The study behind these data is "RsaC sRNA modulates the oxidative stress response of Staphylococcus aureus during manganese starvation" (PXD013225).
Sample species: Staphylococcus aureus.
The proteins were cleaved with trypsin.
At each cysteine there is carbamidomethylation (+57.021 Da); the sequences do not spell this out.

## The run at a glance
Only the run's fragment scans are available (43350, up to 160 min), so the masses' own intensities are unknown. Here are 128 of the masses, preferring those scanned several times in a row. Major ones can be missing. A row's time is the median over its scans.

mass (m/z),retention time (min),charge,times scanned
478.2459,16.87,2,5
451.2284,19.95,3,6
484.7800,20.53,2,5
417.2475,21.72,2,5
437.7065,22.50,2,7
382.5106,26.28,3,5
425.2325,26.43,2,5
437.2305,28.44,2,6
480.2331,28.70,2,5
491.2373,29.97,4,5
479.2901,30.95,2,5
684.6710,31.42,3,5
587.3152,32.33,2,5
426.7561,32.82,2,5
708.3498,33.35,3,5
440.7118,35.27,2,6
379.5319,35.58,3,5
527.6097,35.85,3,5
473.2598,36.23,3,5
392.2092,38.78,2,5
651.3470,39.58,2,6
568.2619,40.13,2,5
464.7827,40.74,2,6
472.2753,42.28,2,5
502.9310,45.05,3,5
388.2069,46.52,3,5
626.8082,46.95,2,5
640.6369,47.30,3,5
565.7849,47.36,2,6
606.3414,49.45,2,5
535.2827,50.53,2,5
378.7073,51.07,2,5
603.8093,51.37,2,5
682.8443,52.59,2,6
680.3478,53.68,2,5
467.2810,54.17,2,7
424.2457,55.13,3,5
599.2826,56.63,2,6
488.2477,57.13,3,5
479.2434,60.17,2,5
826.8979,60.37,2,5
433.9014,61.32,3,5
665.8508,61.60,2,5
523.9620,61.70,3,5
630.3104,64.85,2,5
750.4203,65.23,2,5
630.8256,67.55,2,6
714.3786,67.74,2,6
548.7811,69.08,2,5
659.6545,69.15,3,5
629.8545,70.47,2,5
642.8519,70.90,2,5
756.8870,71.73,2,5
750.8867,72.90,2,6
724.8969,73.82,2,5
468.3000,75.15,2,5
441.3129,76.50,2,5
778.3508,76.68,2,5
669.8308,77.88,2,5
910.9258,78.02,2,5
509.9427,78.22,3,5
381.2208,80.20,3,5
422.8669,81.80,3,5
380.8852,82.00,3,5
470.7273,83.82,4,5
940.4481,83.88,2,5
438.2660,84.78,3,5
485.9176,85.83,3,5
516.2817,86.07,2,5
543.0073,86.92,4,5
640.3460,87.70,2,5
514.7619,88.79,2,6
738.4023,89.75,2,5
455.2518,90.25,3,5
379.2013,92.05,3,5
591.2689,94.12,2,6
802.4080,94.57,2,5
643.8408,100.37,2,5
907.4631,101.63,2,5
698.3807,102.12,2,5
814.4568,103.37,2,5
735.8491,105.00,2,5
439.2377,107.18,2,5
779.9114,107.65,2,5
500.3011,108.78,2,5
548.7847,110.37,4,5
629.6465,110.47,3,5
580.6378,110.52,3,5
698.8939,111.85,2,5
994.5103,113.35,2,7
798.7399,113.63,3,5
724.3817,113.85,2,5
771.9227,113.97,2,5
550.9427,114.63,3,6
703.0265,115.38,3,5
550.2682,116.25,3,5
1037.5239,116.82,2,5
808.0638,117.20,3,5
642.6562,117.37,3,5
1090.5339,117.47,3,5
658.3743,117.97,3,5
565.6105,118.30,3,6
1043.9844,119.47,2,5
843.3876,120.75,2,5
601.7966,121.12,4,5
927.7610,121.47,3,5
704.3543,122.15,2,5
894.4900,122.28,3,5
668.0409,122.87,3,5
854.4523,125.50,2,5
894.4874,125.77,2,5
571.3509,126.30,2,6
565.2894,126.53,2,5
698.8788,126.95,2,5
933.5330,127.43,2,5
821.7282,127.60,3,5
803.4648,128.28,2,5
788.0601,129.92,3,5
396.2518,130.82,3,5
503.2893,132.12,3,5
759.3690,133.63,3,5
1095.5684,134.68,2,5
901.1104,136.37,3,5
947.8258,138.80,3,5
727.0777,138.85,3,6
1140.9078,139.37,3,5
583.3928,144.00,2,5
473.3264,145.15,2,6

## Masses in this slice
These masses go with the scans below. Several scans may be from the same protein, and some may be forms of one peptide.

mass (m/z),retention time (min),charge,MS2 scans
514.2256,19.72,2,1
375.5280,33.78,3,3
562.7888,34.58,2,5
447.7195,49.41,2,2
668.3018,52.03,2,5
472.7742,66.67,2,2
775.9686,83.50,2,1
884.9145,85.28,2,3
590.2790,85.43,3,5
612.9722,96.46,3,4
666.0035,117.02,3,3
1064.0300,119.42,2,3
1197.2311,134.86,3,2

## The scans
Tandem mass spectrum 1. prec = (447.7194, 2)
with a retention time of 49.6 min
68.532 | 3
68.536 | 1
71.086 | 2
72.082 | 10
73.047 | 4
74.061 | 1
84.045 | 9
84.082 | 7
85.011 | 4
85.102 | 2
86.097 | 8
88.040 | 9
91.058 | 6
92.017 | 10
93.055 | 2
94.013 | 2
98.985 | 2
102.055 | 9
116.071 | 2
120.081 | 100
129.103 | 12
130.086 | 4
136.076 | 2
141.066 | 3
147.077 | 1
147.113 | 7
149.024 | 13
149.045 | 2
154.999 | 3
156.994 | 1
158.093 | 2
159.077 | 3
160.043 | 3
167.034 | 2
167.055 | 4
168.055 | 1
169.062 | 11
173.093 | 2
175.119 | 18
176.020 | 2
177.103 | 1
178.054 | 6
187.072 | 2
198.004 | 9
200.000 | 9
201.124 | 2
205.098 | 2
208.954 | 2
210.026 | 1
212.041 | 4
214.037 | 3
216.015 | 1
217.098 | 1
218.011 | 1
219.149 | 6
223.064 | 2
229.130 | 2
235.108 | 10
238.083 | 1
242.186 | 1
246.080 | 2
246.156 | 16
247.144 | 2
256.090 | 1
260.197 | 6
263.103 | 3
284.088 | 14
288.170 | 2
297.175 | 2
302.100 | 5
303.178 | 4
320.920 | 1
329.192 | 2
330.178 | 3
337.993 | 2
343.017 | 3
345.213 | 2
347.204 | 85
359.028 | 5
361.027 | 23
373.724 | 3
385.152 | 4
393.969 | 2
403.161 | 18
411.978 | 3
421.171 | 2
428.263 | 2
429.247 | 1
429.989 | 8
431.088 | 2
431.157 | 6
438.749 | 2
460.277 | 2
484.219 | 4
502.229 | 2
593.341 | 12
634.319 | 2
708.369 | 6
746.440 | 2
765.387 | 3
Candidate: EGDFVTAR
Match probability: 99%
From: Large ribosomal subunit assembly factor BipA (typA, A0A6A9GV69)
Assignments: {"immonium V": 72.08, "immonium T": 74.06, "immonium E-H2O": 84.05, "immonium D": 88.04, "a1": 102.06, "immonium F": 120.08, "y1-NH3": 158.09, "a2": 159.08, "b2-H2O": 169.06, "internal TA": 173.09, "y1": 175.12, "b2": 187.07, "internal VT": 201.12, "internal FV-CO": 219.15, "y2-NH3": 229.13, "internal DF-CO": 235.11, "y2": 246.16, "internal FV": 247.14, "internal DF": 263.10, "b3-H2O": 284.09, "y5-H2O^2": 288.17, "y5^2": 297.18, "b3": 302.10, "y3-H2O": 329.19, "y3-NH3": 330.18, "y3": 347.20, "y4-H2O": 428.26, "y4-NH3": 429.25, "b4-H2O": 431.16, "y5": 593.34, "y6": 708.37, "y7": 765.39}

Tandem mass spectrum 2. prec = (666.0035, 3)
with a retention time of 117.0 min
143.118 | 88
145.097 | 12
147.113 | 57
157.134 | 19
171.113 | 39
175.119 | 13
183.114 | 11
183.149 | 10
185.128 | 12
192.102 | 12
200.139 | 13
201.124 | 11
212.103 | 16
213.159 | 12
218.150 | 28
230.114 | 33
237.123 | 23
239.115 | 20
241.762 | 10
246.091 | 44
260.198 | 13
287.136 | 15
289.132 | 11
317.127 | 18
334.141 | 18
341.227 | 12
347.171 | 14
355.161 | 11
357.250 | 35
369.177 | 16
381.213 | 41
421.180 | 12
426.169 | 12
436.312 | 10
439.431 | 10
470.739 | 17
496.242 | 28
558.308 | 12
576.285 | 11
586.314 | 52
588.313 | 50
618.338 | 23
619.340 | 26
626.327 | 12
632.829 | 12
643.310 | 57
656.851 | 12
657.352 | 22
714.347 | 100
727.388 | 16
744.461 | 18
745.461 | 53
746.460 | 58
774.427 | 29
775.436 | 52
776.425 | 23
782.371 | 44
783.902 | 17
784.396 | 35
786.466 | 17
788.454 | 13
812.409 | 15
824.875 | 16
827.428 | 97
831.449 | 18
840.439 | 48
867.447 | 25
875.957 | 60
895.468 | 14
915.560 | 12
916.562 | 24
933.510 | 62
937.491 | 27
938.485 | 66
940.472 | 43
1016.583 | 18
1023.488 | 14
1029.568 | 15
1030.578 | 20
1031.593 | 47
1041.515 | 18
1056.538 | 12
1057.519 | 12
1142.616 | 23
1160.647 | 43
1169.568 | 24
Candidate: GGMALRPEQTQLAFDYAK
Match probability: 99%
From: Glycerophosphoryl diester phosphodiesterase (TMSFP482_10060, A0A5S9ETQ2)
Assignments: {"y1": 147.11, "y2-H2O": 200.14, "y2-NH3": 201.12, "y2": 218.15, "b3": 246.09, "a4": 289.13, "b4": 317.13, "internal AFD": 334.14, "internal ALR": 341.23, "internal PEQ": 355.16, "y3": 381.21, "internal FDY": 426.17, "b9^2": 470.74, "y4": 496.24, "b11-H2O^2": 576.29, "b6": 586.31, "b12-H2O^2": 632.83, "y5": 643.31, "y6": 714.35, "y13^2": 783.90, "b8": 812.41, "y7": 827.43, "y14^2": 840.44, "y15-NH3^2": 867.45, "y15^2": 875.96, "b9": 940.47, "b10": 1041.52, "y9": 1056.54, "b11": 1169.57}

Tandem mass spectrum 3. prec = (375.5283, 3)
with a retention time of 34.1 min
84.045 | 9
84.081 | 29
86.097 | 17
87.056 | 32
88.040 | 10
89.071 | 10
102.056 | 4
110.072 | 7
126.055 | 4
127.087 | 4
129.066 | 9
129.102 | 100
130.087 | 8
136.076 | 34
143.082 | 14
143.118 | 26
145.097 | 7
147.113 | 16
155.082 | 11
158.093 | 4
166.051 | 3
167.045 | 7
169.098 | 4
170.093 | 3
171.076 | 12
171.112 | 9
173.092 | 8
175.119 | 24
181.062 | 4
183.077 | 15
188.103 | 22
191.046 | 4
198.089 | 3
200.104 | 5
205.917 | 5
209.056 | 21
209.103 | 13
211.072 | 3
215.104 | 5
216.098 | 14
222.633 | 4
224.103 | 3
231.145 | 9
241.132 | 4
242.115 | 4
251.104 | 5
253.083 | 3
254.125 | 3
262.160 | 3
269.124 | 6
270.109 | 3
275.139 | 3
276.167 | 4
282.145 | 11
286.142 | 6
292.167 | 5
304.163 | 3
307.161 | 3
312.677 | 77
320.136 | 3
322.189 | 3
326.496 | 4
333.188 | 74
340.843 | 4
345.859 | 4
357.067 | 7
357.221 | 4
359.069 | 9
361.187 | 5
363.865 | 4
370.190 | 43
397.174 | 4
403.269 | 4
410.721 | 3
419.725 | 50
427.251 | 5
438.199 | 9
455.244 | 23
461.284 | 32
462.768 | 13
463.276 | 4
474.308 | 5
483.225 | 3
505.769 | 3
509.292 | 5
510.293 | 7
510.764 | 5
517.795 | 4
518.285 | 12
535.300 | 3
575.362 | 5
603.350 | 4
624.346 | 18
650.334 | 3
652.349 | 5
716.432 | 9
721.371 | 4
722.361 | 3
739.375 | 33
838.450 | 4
Candidate: NTAVDYKGTR
Match probability: 99%
From: Large ribosomal subunit assembly factor BipA (typA, A0A6A9GV69)
Assignments: {"immonium K-NH3": 84.08, "a1": 87.06, "immonium D": 88.04, "immonium Y": 136.08, "internal AV-CO": 143.12, "internal TA-CO": 145.10, "internal TA-H2O": 155.08, "y1-NH3": 158.09, "internal AV": 171.11, "internal TA": 173.09, "y1": 175.12, "a2": 188.10, "b2-H2O": 198.09, "internal VD": 215.10, "b2": 216.10, "y4-NH3^2": 222.63, "y4^2": 231.15, "b3-H2O": 269.12, "b3-NH3": 270.11, "y2": 276.17, "internal AVD": 286.14, "internal YK": 292.17, "y5-NH3^2": 304.16, "y5^2": 312.68, "y3": 333.19, "y6-H2O^2": 361.19, "y6^2": 370.19, "y7-H2O^2": 410.72, "y7^2": 419.73, "y8^2": 455.24, "y4": 461.28, "b5-H2O": 483.23, "y9^2": 505.77, "y5": 624.35, "y6": 739.38, "y7": 838.45}

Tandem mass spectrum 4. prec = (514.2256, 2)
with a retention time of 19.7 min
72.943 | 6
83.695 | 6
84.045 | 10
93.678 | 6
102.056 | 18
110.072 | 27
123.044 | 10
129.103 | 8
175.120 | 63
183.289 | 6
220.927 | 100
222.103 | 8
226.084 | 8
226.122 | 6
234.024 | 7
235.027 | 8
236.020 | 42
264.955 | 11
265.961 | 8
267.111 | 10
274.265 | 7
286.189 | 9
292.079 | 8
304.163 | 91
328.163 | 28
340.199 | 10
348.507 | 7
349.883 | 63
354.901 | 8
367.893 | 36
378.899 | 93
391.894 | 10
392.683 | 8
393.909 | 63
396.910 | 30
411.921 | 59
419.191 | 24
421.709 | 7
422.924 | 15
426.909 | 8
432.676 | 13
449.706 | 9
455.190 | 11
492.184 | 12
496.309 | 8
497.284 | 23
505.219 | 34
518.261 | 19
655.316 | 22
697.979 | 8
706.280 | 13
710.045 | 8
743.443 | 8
Candidate: ENEHVDER
Match probability: 99%
From: Large ribosomal subunit assembly factor BipA (typA, A0A6A9GV69)
Assignments: {"immonium E-H2O": 84.05, "a1": 102.06, "immonium H": 110.07, "y1": 175.12, "b2-H2O": 226.08, "y2": 304.16, "y5^2": 328.16, "y6^2": 392.68, "y3": 419.19, "y7^2": 449.71, "b4-H2O": 492.18, "parent-H2O^2": 505.22, "y4": 518.26, "y5": 655.32, "b6-H2O": 706.28}

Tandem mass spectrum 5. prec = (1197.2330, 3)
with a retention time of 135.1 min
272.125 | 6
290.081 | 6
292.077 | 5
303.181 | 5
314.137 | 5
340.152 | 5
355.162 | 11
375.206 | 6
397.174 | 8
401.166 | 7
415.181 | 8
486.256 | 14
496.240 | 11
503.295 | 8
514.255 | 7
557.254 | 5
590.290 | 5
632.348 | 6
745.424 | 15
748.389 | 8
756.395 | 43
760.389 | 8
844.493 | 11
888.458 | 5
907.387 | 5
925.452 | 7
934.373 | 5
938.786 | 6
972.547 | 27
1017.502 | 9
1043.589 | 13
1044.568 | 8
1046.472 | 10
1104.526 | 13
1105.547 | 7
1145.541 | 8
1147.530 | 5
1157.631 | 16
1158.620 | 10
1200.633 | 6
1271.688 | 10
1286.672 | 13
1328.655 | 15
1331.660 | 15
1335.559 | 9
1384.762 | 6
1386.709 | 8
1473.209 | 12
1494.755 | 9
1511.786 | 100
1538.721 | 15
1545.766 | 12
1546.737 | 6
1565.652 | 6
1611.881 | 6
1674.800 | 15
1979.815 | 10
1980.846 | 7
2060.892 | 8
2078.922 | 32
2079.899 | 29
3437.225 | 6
Candidate: EIDGVMCEPFERVQCEVPQENAGAVIESLGAR
Match probability: 90%
From: Large ribosomal subunit assembly factor BipA (typA, A0A6A9GV69)
Assignments: {"internal DGV": 272.13, "internal CE": 290.08, "internal MC": 292.08, "y3": 303.18, "b3-H2O": 340.15, "internal PQE": 355.16, "b4-H2O": 397.17, "b4": 415.18, "a5": 486.26, "b5-H2O": 496.24, "y5": 503.30, "b5": 514.26, "y6": 632.35, "y7": 745.42, "y15^2": 756.40, "y8": 844.49, "b8": 934.37, "y10": 972.55, "y11": 1043.59, "y12": 1157.63, "y13": 1286.67, "y24^2": 1328.66, "y26^2": 1473.21, "y15-NH3": 1494.76, "y15": 1511.79, "y27^2": 1538.72, "b16": 1979.82, "b17-H2O": 2060.89, "b17": 2078.92}
Probably mixed in: NLFTGWEDVNLSEQGINEATR, charge 2, m/z 1197.07; its peaks: b3 375.21, y5 590.29, y8 888.46, y9 1017.50, y10 1104.53, y12 1331.66, y15 1674.80

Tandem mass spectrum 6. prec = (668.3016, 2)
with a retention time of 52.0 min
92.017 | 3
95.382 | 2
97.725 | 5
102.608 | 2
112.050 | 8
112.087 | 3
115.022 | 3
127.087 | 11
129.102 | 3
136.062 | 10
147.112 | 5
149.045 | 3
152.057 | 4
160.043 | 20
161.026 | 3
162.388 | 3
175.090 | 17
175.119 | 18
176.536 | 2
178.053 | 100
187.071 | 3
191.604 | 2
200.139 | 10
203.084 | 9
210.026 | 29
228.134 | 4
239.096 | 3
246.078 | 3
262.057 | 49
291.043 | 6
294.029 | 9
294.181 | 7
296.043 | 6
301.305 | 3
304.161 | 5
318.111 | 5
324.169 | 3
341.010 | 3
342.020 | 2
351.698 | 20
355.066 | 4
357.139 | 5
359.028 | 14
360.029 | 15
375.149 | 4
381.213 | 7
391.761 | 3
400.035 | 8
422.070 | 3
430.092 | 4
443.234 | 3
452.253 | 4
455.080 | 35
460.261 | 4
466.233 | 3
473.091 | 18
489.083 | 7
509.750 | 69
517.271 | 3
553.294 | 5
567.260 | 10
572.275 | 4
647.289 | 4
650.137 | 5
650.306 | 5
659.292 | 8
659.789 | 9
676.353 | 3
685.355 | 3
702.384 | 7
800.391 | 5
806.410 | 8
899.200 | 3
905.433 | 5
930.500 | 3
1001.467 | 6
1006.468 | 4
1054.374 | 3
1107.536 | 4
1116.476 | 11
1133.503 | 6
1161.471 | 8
Candidate: AMDSNDIERER
Match probability: 70%
Next best: AMDSNDLERER - 25%
Mass alone cannot separate the I and L versions.
From: Large ribosomal subunit assembly factor BipA (typA, A0A6A9GV69)
Assignments (top candidate): {"immonium R-NH3": 112.09, "a2": 175.09, "y1": 175.12, "b2": 203.08, "y2": 304.16, "b3": 318.11, "y5^2": 351.70, "y3-NH3": 443.23, "y3": 460.26, "y7^2": 466.23, "y8^2": 509.75, "y9^2": 567.26, "y4-NH3": 572.28, "parent-H2O^2": 659.29, "parent-NH3^2": 659.79, "y5-NH3": 685.36, "y5": 702.38, "y6-NH3": 800.39, "y8-NH3": 1001.47, "y9-NH3": 1116.48, "y9": 1133.50, "b10": 1161.47}

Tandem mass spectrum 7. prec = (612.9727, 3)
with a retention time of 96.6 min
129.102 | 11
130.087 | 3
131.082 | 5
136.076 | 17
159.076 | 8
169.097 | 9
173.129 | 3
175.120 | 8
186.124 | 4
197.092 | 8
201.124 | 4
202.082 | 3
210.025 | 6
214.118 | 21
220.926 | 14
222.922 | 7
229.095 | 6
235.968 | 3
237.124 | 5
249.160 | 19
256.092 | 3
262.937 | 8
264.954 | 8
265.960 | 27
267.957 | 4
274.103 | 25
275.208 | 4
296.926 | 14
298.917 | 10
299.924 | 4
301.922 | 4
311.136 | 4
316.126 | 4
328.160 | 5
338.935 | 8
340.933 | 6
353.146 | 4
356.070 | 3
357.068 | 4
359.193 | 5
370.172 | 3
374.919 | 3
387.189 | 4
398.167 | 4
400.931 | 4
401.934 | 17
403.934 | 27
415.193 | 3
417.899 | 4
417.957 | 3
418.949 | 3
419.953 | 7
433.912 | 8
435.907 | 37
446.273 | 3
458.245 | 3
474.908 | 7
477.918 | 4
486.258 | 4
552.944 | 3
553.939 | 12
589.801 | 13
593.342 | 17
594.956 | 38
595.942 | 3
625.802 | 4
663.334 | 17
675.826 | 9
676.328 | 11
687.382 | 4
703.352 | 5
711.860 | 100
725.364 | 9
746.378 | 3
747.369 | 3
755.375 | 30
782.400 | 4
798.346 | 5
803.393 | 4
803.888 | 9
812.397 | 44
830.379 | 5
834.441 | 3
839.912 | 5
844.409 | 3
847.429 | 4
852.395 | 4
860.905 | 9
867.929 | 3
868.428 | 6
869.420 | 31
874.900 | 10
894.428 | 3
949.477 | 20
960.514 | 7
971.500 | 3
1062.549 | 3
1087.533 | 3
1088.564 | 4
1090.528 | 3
Candidate: VNNSPFAGREGDFVTAR
Match probability: 99%
From: Large ribosomal subunit assembly factor BipA (typA, A0A6A9GV69)
Assignments: {"y1": 175.12, "a2": 186.12, "b2-NH3": 197.09, "b2": 214.12, "b3-NH3": 311.14, "internal NNS": 316.13, "b3": 328.16, "b4-NH3": 398.17, "b4": 415.19, "y4": 446.27, "y11^2": 589.80, "y5": 593.34, "y12^2": 663.33, "y13-NH3^2": 703.35, "y13^2": 711.86, "y14-H2O^2": 746.38, "y14^2": 755.38, "y15-H2O^2": 803.39, "y15-NH3^2": 803.89, "y15^2": 812.40, "y16-NH3^2": 860.91, "y16^2": 869.42, "y8": 894.43, "y10-NH3": 1090.53}

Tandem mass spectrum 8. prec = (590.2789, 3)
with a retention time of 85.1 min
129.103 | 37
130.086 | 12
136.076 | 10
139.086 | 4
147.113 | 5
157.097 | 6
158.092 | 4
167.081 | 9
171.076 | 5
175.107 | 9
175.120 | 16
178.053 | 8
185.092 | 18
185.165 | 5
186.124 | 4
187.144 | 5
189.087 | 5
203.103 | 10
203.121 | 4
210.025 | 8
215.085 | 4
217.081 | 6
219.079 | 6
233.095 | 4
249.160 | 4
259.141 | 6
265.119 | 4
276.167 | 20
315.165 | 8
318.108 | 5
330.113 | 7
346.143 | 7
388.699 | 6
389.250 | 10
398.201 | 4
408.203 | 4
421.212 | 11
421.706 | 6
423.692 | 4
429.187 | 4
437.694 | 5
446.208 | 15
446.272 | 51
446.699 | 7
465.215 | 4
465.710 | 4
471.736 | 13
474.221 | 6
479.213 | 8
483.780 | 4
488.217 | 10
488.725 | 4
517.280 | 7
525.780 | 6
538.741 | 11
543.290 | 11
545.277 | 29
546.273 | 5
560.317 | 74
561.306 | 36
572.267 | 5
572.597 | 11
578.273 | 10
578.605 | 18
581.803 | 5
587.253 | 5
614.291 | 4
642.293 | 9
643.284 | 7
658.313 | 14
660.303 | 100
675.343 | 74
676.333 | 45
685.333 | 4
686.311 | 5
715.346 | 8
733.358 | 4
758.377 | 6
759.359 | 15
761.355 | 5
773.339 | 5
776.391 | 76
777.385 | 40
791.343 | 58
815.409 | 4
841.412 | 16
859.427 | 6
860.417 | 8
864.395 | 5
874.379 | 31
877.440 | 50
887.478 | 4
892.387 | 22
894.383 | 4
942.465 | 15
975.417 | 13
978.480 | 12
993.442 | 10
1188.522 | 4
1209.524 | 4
Candidate: KGEMVDMTTTDNGLTR
Match probability: 99%
From: Large ribosomal subunit assembly factor BipA (typA, A0A6A9GV69)
Assignments: {"y1-NH3": 158.09, "internal TT-CO": 175.11, "y1": 175.12, "internal TT-H2O": 185.09, "b2": 186.12, "internal TD-CO": 189.09, "internal TT": 203.10, "internal MT-H2O": 215.09, "internal TD": 217.08, "internal MT": 233.10, "y2-NH3": 259.14, "y2": 276.17, "b3": 315.17, "internal MVD": 346.14, "y7^2": 388.70, "y3": 389.25, "b4-NH3": 429.19, "b8-H2O^2": 437.69, "b4": 446.21, "y4": 446.27, "b8^2": 446.70, "b9-H2O^2": 488.22, "a5": 517.28, "b10-H2O^2": 538.74, "y5-NH3": 543.29, "b5": 545.28, "y5": 560.32, "b6-H2O": 642.29, "b6-NH3": 643.28, "y6-NH3": 658.31, "b6": 660.30, "y6": 675.34, "y7-H2O": 758.38, "y7-NH3": 759.36, "b7-H2O": 773.34, "y7": 776.39, "b7": 791.34, "y8-H2O": 859.43, "y8-NH3": 860.42, "a8": 864.40, "b8-H2O": 874.38, "y8": 877.44, "b8": 892.39, "y9": 978.48, "b9": 993.44, "b11": 1209.52}

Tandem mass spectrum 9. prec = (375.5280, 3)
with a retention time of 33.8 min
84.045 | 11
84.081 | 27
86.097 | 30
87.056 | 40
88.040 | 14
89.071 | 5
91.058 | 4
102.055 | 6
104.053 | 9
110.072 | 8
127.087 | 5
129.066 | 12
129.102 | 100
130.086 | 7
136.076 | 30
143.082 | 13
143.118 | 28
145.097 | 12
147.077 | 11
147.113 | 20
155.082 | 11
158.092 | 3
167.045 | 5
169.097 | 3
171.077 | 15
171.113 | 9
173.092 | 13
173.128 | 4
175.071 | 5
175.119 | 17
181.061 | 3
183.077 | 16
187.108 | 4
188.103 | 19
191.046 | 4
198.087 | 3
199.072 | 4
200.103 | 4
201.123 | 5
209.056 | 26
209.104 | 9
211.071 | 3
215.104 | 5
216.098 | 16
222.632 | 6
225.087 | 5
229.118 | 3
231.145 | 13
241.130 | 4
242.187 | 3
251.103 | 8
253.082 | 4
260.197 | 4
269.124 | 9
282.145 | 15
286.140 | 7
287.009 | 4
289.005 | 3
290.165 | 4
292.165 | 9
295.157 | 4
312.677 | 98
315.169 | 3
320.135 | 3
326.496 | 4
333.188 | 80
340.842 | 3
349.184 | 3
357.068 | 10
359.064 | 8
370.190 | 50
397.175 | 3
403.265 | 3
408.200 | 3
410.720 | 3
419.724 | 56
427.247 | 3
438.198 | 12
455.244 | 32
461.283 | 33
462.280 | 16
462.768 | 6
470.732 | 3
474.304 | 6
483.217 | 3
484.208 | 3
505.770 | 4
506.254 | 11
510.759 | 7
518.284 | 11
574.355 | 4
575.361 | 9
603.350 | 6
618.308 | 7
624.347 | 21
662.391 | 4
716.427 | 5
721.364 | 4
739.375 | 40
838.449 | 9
Same precursor as scan 3 and at about the same time. Recurring here: scan 3's y5, y5^2, y6, y6^2, y7, y7^2, y8^2 and y9^2.
Candidate: NTAVDYKGTR
Match probability: 99%
From: Large ribosomal subunit assembly factor BipA (typA, A0A6A9GV69)
Assignments: {"immonium K-NH3": 84.08, "a1": 87.06, "immonium D": 88.04, "immonium Y": 136.08, "internal AV-CO": 143.12, "internal TA-CO": 145.10, "internal TA-H2O": 155.08, "y1-NH3": 158.09, "internal AV": 171.11, "internal TA": 173.09, "y1": 175.12, "internal VD-CO": 187.11, "a2": 188.10, "b2-H2O": 198.09, "b2-NH3": 199.07, "internal VD": 215.10, "b2": 216.10, "y4-NH3^2": 222.63, "y4^2": 231.15, "b3-H2O": 269.12, "internal AVD": 286.14, "internal YK": 292.17, "y5^2": 312.68, "y3": 333.19, "y6^2": 370.19, "y7-H2O^2": 410.72, "y7^2": 419.72, "y8^2": 455.24, "y4": 461.28, "b5-H2O": 483.22, "b5-NH3": 484.21, "y9^2": 505.77, "y5": 624.35, "y6-H2O": 721.36, "y6": 739.38, "y7": 838.45}

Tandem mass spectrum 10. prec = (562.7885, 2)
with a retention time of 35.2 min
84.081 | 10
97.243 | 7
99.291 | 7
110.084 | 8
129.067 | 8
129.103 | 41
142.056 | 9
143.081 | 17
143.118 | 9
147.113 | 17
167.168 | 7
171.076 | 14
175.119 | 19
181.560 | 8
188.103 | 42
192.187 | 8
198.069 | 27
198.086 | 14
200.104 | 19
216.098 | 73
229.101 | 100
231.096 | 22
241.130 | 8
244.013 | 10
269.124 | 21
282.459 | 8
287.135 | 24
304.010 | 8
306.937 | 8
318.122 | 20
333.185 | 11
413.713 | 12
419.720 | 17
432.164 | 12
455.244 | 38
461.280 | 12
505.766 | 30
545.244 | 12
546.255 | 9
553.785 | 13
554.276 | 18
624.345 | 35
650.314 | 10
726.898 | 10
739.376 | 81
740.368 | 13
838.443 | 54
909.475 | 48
Same neutral mass as scan 9, at another charge. Recurring here: that scan's y3, y4, y5, y6, y7, y7^2, y8^2 and y9^2.
Candidate: NTAVDYKGTR
Match probability: 99%
From: Large ribosomal subunit assembly factor BipA (typA, A0A6A9GV69)
Assignments: {"immonium K-NH3": 84.08, "y1": 175.12, "a2": 188.10, "b2-H2O": 198.09, "b2": 216.10, "b3-H2O": 269.12, "b3": 287.14, "y3": 333.19, "y7^2": 419.72, "y8^2": 455.24, "y4": 461.28, "y9^2": 505.77, "parent-H2O^2": 553.79, "parent-NH3^2": 554.28, "y5": 624.35, "y6": 739.38, "y7": 838.44, "y8": 909.48}

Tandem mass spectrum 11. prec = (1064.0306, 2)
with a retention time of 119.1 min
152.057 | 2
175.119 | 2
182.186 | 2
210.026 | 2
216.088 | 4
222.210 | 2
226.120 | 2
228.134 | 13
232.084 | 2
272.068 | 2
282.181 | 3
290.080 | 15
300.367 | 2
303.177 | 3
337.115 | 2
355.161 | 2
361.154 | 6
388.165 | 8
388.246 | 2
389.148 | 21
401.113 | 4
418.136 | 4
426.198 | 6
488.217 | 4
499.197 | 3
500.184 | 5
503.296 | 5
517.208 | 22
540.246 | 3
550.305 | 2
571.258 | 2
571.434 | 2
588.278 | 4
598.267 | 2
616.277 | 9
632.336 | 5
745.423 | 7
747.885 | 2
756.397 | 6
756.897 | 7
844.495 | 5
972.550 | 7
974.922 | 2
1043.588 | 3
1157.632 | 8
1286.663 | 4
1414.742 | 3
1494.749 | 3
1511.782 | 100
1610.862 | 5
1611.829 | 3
Relative to scan 5, the neutral mass is about 1462.63 Da lighter. The peaks in common include scan 5's y7, y8, y10, y11, y12, y13, y15 and y15^2. Shifted by that mass: scan 5's b17 to 616.28 (b5 here).
Candidate: VQCEVPQENAGAVIESLGAR
Match probability: 99%
From: Large ribosomal subunit assembly factor BipA (typA, A0A6A9GV69)
Assignments: {"y1": 175.12, "internal PQ": 226.12, "b2": 228.13, "internal CE": 290.08, "y3": 303.18, "internal PQE": 355.16, "b3": 388.17, "internal CEV": 389.15, "b4-H2O": 499.20, "b4-NH3": 500.18, "y5": 503.30, "b4": 517.21, "internal PQENA": 540.25, "b5-H2O": 598.27, "b5": 616.28, "y6": 632.34, "y7": 745.42, "y15-NH3^2": 747.89, "y15^2": 756.40, "y15^2 M+1": 756.90, "y8": 844.50, "y10": 972.55, "y11": 1043.59, "y12": 1157.63, "y13": 1286.66, "y14": 1414.74, "y15-NH3": 1494.75, "y15": 1511.78, "y16": 1610.86}

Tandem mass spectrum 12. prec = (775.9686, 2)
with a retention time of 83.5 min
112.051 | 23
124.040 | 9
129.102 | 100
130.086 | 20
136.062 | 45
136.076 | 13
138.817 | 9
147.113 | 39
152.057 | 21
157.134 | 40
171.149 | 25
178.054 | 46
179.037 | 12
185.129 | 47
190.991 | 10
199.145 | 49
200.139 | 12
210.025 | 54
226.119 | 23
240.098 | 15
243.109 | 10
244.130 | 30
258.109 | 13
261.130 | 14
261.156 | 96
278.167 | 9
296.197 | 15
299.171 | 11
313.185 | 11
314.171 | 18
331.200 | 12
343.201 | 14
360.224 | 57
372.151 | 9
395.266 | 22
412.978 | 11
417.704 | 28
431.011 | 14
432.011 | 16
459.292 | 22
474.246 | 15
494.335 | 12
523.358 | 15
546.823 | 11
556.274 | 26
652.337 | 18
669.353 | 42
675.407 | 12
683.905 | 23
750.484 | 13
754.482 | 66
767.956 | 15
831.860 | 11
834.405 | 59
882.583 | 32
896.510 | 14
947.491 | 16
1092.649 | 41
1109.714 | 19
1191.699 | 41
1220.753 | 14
Candidate: ALEQNLKPVVVVNK
Match probability: 99%
From: Large ribosomal subunit assembly factor BipA (typA, A0A6A9GV69)
Assignments: {"y1-H2O": 129.10, "y1-NH3": 130.09, "y1": 147.11, "a2": 157.13, "internal VV-CO": 171.15, "b2": 185.13, "internal VV": 199.15, "internal EQ-H2O": 240.10, "internal QN": 243.11, "y2-NH3": 244.13, "internal EQ": 258.11, "y2": 261.16, "internal PVV": 296.20, "internal VVN": 313.19, "b3": 314.17, "y3-NH3": 343.20, "y3": 360.22, "internal EQN": 372.15, "internal PVVV": 395.27, "y4": 459.29, "internal PVVVV": 494.34, "b10^2": 546.82, "b5": 556.27, "b6-NH3": 652.34, "b6": 669.35, "y12^2": 683.91, "y7": 754.48, "y8": 882.58, "b10": 1092.65, "y10": 1109.71, "b11": 1191.70, "y11-NH3": 1220.75}

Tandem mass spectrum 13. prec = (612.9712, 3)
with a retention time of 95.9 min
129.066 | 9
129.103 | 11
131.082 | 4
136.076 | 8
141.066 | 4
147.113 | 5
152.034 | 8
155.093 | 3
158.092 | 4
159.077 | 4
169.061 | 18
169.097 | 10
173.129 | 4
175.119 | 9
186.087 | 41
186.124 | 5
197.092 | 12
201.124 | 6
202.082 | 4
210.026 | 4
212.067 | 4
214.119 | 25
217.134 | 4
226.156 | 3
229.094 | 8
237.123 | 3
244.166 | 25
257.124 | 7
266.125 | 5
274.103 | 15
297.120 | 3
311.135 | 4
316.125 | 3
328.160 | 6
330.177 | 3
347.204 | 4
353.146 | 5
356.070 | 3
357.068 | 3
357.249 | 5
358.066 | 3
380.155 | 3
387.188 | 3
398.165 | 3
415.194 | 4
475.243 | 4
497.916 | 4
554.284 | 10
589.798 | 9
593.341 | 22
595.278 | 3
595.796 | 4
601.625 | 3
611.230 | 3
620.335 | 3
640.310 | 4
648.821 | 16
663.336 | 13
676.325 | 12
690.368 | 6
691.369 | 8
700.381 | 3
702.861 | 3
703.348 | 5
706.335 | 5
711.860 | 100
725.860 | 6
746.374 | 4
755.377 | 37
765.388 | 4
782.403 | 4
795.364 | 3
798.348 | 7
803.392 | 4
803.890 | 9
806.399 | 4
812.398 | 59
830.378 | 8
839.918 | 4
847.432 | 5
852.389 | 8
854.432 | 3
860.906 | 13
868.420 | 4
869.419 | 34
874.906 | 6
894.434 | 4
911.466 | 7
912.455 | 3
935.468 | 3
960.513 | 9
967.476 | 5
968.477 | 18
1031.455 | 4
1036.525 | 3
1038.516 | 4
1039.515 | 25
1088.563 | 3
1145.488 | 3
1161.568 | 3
The same precursor as scan 7. Shared peaks include scan 7's y5, y8, y11^2, y12^2, y13^2, y14^2, y15^2 and y16^2.
Candidate: VNNSPFAGREGDFVTAR
Match probability: 99%
From: Large ribosomal subunit assembly factor BipA (typA, A0A6A9GV69)
Assignments: {"internal AG": 129.07, "y1-NH3": 158.09, "internal VT-CO": 173.13, "y1": 175.12, "a2": 186.12, "b2-NH3": 197.09, "internal VT": 201.12, "internal NS": 202.08, "b2": 214.12, "internal NN": 229.09, "b3-NH3": 311.14, "internal NNS": 316.13, "b3": 328.16, "y3-NH3": 330.18, "y3": 347.20, "b4-NH3": 398.17, "b4": 415.19, "y10^2": 554.28, "y11^2": 589.80, "y5": 593.34, "y12^2": 663.34, "y13-H2O^2": 702.86, "y13-NH3^2": 703.35, "y13^2": 711.86, "y14-H2O^2": 746.37, "y14^2": 755.38, "y7": 765.39, "y15-H2O^2": 803.39, "y15-NH3^2": 803.89, "y15^2": 812.40, "y16-NH3^2": 860.91, "y16^2": 869.42, "y8": 894.43, "y11-NH3": 1161.57}
Probably mixed in: GQAGGYAMMLPK, charge 2, m/z 612.30; its peaks: y1 147.11, b2 186.09, y2 244.17, b3 257.12, y3 357.25, y6 690.37, y9 967.48, y10 1038.52

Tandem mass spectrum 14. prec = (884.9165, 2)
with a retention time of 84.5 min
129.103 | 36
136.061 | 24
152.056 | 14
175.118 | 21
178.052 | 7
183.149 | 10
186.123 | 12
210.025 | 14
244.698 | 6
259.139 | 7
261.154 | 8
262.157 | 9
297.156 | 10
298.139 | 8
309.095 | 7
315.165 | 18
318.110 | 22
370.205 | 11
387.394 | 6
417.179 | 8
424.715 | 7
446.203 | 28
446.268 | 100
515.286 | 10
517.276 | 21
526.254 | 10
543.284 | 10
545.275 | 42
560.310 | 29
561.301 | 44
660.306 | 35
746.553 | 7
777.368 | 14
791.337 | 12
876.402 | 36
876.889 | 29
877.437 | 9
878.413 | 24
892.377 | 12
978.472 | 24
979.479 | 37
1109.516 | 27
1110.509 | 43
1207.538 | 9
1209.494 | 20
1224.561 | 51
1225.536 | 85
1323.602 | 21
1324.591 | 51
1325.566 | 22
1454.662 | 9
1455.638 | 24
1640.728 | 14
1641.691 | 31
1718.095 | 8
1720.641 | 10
Same neutral mass as scan 8, at another charge. Shared peaks include that scan's b6, b7, b8, y1, y4, y5, y8 and y9.
Candidate: KGEMVDMTTTDNGLTR
Match probability: 99%
From: Large ribosomal subunit assembly factor BipA (typA, A0A6A9GV69)
Assignments: {"y1": 175.12, "b2": 186.12, "y2-NH3": 259.14, "b3-H2O": 297.16, "b3-NH3": 298.14, "b3": 315.17, "internal GEM": 318.11, "internal GEMV": 417.18, "b4": 446.20, "y4": 446.27, "a5": 517.28, "y5-NH3": 543.28, "b5": 545.28, "y5": 560.31, "b6": 660.31, "b7": 791.34, "parent-NH3^2": 876.40, "y8": 877.44, "b8": 892.38, "y9": 978.47, "y10": 1109.52, "y11-NH3": 1207.54, "b11": 1209.49, "y11": 1224.56, "y12": 1323.60, "y13": 1454.66, "y15": 1640.73}

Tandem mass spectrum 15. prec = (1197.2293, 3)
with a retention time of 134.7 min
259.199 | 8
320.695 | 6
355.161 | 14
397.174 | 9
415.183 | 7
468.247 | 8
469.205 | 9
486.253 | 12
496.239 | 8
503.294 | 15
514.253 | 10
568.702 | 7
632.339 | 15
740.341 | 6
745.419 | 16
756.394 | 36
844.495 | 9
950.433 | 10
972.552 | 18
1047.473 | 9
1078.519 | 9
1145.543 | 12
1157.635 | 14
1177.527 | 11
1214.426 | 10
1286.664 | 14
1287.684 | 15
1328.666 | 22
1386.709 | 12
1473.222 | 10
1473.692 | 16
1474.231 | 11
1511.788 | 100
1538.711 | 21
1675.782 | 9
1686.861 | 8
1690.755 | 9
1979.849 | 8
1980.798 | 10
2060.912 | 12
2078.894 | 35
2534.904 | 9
The same precursor as scan 5 and at about the same time. Shared peaks include that scan's y10, y12, y13, y15, y15^2, y24^2, y26^2 and y27^2.
Candidate: EIDGVMCEPFERVQCEVPQENAGAVIESLGAR
Match probability: 90%
From: Large ribosomal subunit assembly factor BipA (typA, A0A6A9GV69)
Assignments: {"internal PQE": 355.16, "b4-H2O": 397.17, "b4": 415.18, "internal PQEN": 469.21, "b5-H2O": 496.24, "y5": 503.29, "b5": 514.25, "y6": 632.34, "y7": 745.42, "y15^2": 756.39, "y8": 844.50, "y10": 972.55, "y12": 1157.64, "y13": 1286.66, "y24^2": 1328.67, "y26^2": 1473.22, "y15": 1511.79, "y27^2": 1538.71, "b14": 1690.76, "b16": 1979.85, "b17-H2O": 2060.91, "b17": 2078.89}

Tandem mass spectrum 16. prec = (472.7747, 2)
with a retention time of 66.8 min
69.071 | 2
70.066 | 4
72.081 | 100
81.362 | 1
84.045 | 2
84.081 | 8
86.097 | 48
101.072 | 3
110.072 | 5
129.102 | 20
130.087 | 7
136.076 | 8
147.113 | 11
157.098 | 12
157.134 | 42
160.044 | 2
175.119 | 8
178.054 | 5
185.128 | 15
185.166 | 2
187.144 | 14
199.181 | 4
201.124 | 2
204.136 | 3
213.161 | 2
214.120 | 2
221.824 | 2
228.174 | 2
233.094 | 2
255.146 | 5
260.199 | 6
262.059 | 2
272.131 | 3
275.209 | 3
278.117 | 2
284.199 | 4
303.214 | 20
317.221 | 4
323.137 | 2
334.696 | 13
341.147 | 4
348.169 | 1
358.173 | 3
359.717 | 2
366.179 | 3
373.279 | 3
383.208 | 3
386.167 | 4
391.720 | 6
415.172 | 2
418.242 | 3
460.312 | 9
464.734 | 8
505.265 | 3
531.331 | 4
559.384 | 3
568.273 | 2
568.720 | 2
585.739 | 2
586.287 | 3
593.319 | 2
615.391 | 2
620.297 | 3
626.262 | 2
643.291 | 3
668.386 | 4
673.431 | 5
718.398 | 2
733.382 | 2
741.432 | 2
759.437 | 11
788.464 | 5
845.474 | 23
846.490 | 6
Candidate: VGDNVSLIK
Match probability: 99%
From: Large ribosomal subunit assembly factor BipA (typA, A0A6A9GV69)
Assignments: {"immonium V": 72.08, "immonium K-NH3": 84.08, "immonium L/I": 86.10, "a2": 129.10, "y1-NH3": 130.09, "y1": 147.11, "b2": 157.10, "internal SL": 201.12, "internal NV": 214.12, "y2": 260.20, "a4": 358.17, "y3": 373.28, "b4": 386.17, "y4": 460.31, "y5": 559.38, "y6": 673.43, "y7": 788.46, "y8": 845.47}

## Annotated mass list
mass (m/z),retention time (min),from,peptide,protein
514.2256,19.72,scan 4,ENEHVDER,typA
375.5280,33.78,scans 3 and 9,NTAVDYKGTR,typA
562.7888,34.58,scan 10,NTAVDYKGTR,typA
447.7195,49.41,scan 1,EGDFVTAR,typA
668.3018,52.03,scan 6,AMDSNDIERER (I or L uncertain),typA
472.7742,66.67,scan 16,VGDNVSLIK,typA
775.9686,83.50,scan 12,ALEQNLKPVVVVNK,typA
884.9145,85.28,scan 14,KGEMVDMTTTDNGLTR,typA
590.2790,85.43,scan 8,KGEMVDMTTTDNGLTR,typA
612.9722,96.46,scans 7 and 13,VNNSPFAGREGDFVTAR,typA
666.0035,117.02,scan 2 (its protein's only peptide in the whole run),GGMALRPEQTQLAFDYAK,Glycerophosphoryl diester phosphodiesterase (A0A5S9ETQ2) (rests on one peptide)
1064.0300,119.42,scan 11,VQCEVPQENAGAVIESLGAR,typA
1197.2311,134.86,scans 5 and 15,EIDGVMCEPFERVQCEVPQENAGAVIESLGAR,typA

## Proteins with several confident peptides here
- Scans 1, 3, 4, 5, 6, 7, 8, 9, 10, 11, 12, 13, 14, 15 and 16: 10 peptides of Large ribosomal subunit assembly factor BipA (typA, A0A6A9GV69). These scans cover residues 37-55, 63-72, 119-132, 236-244, 316-332 and 394-441 of its 615 residues.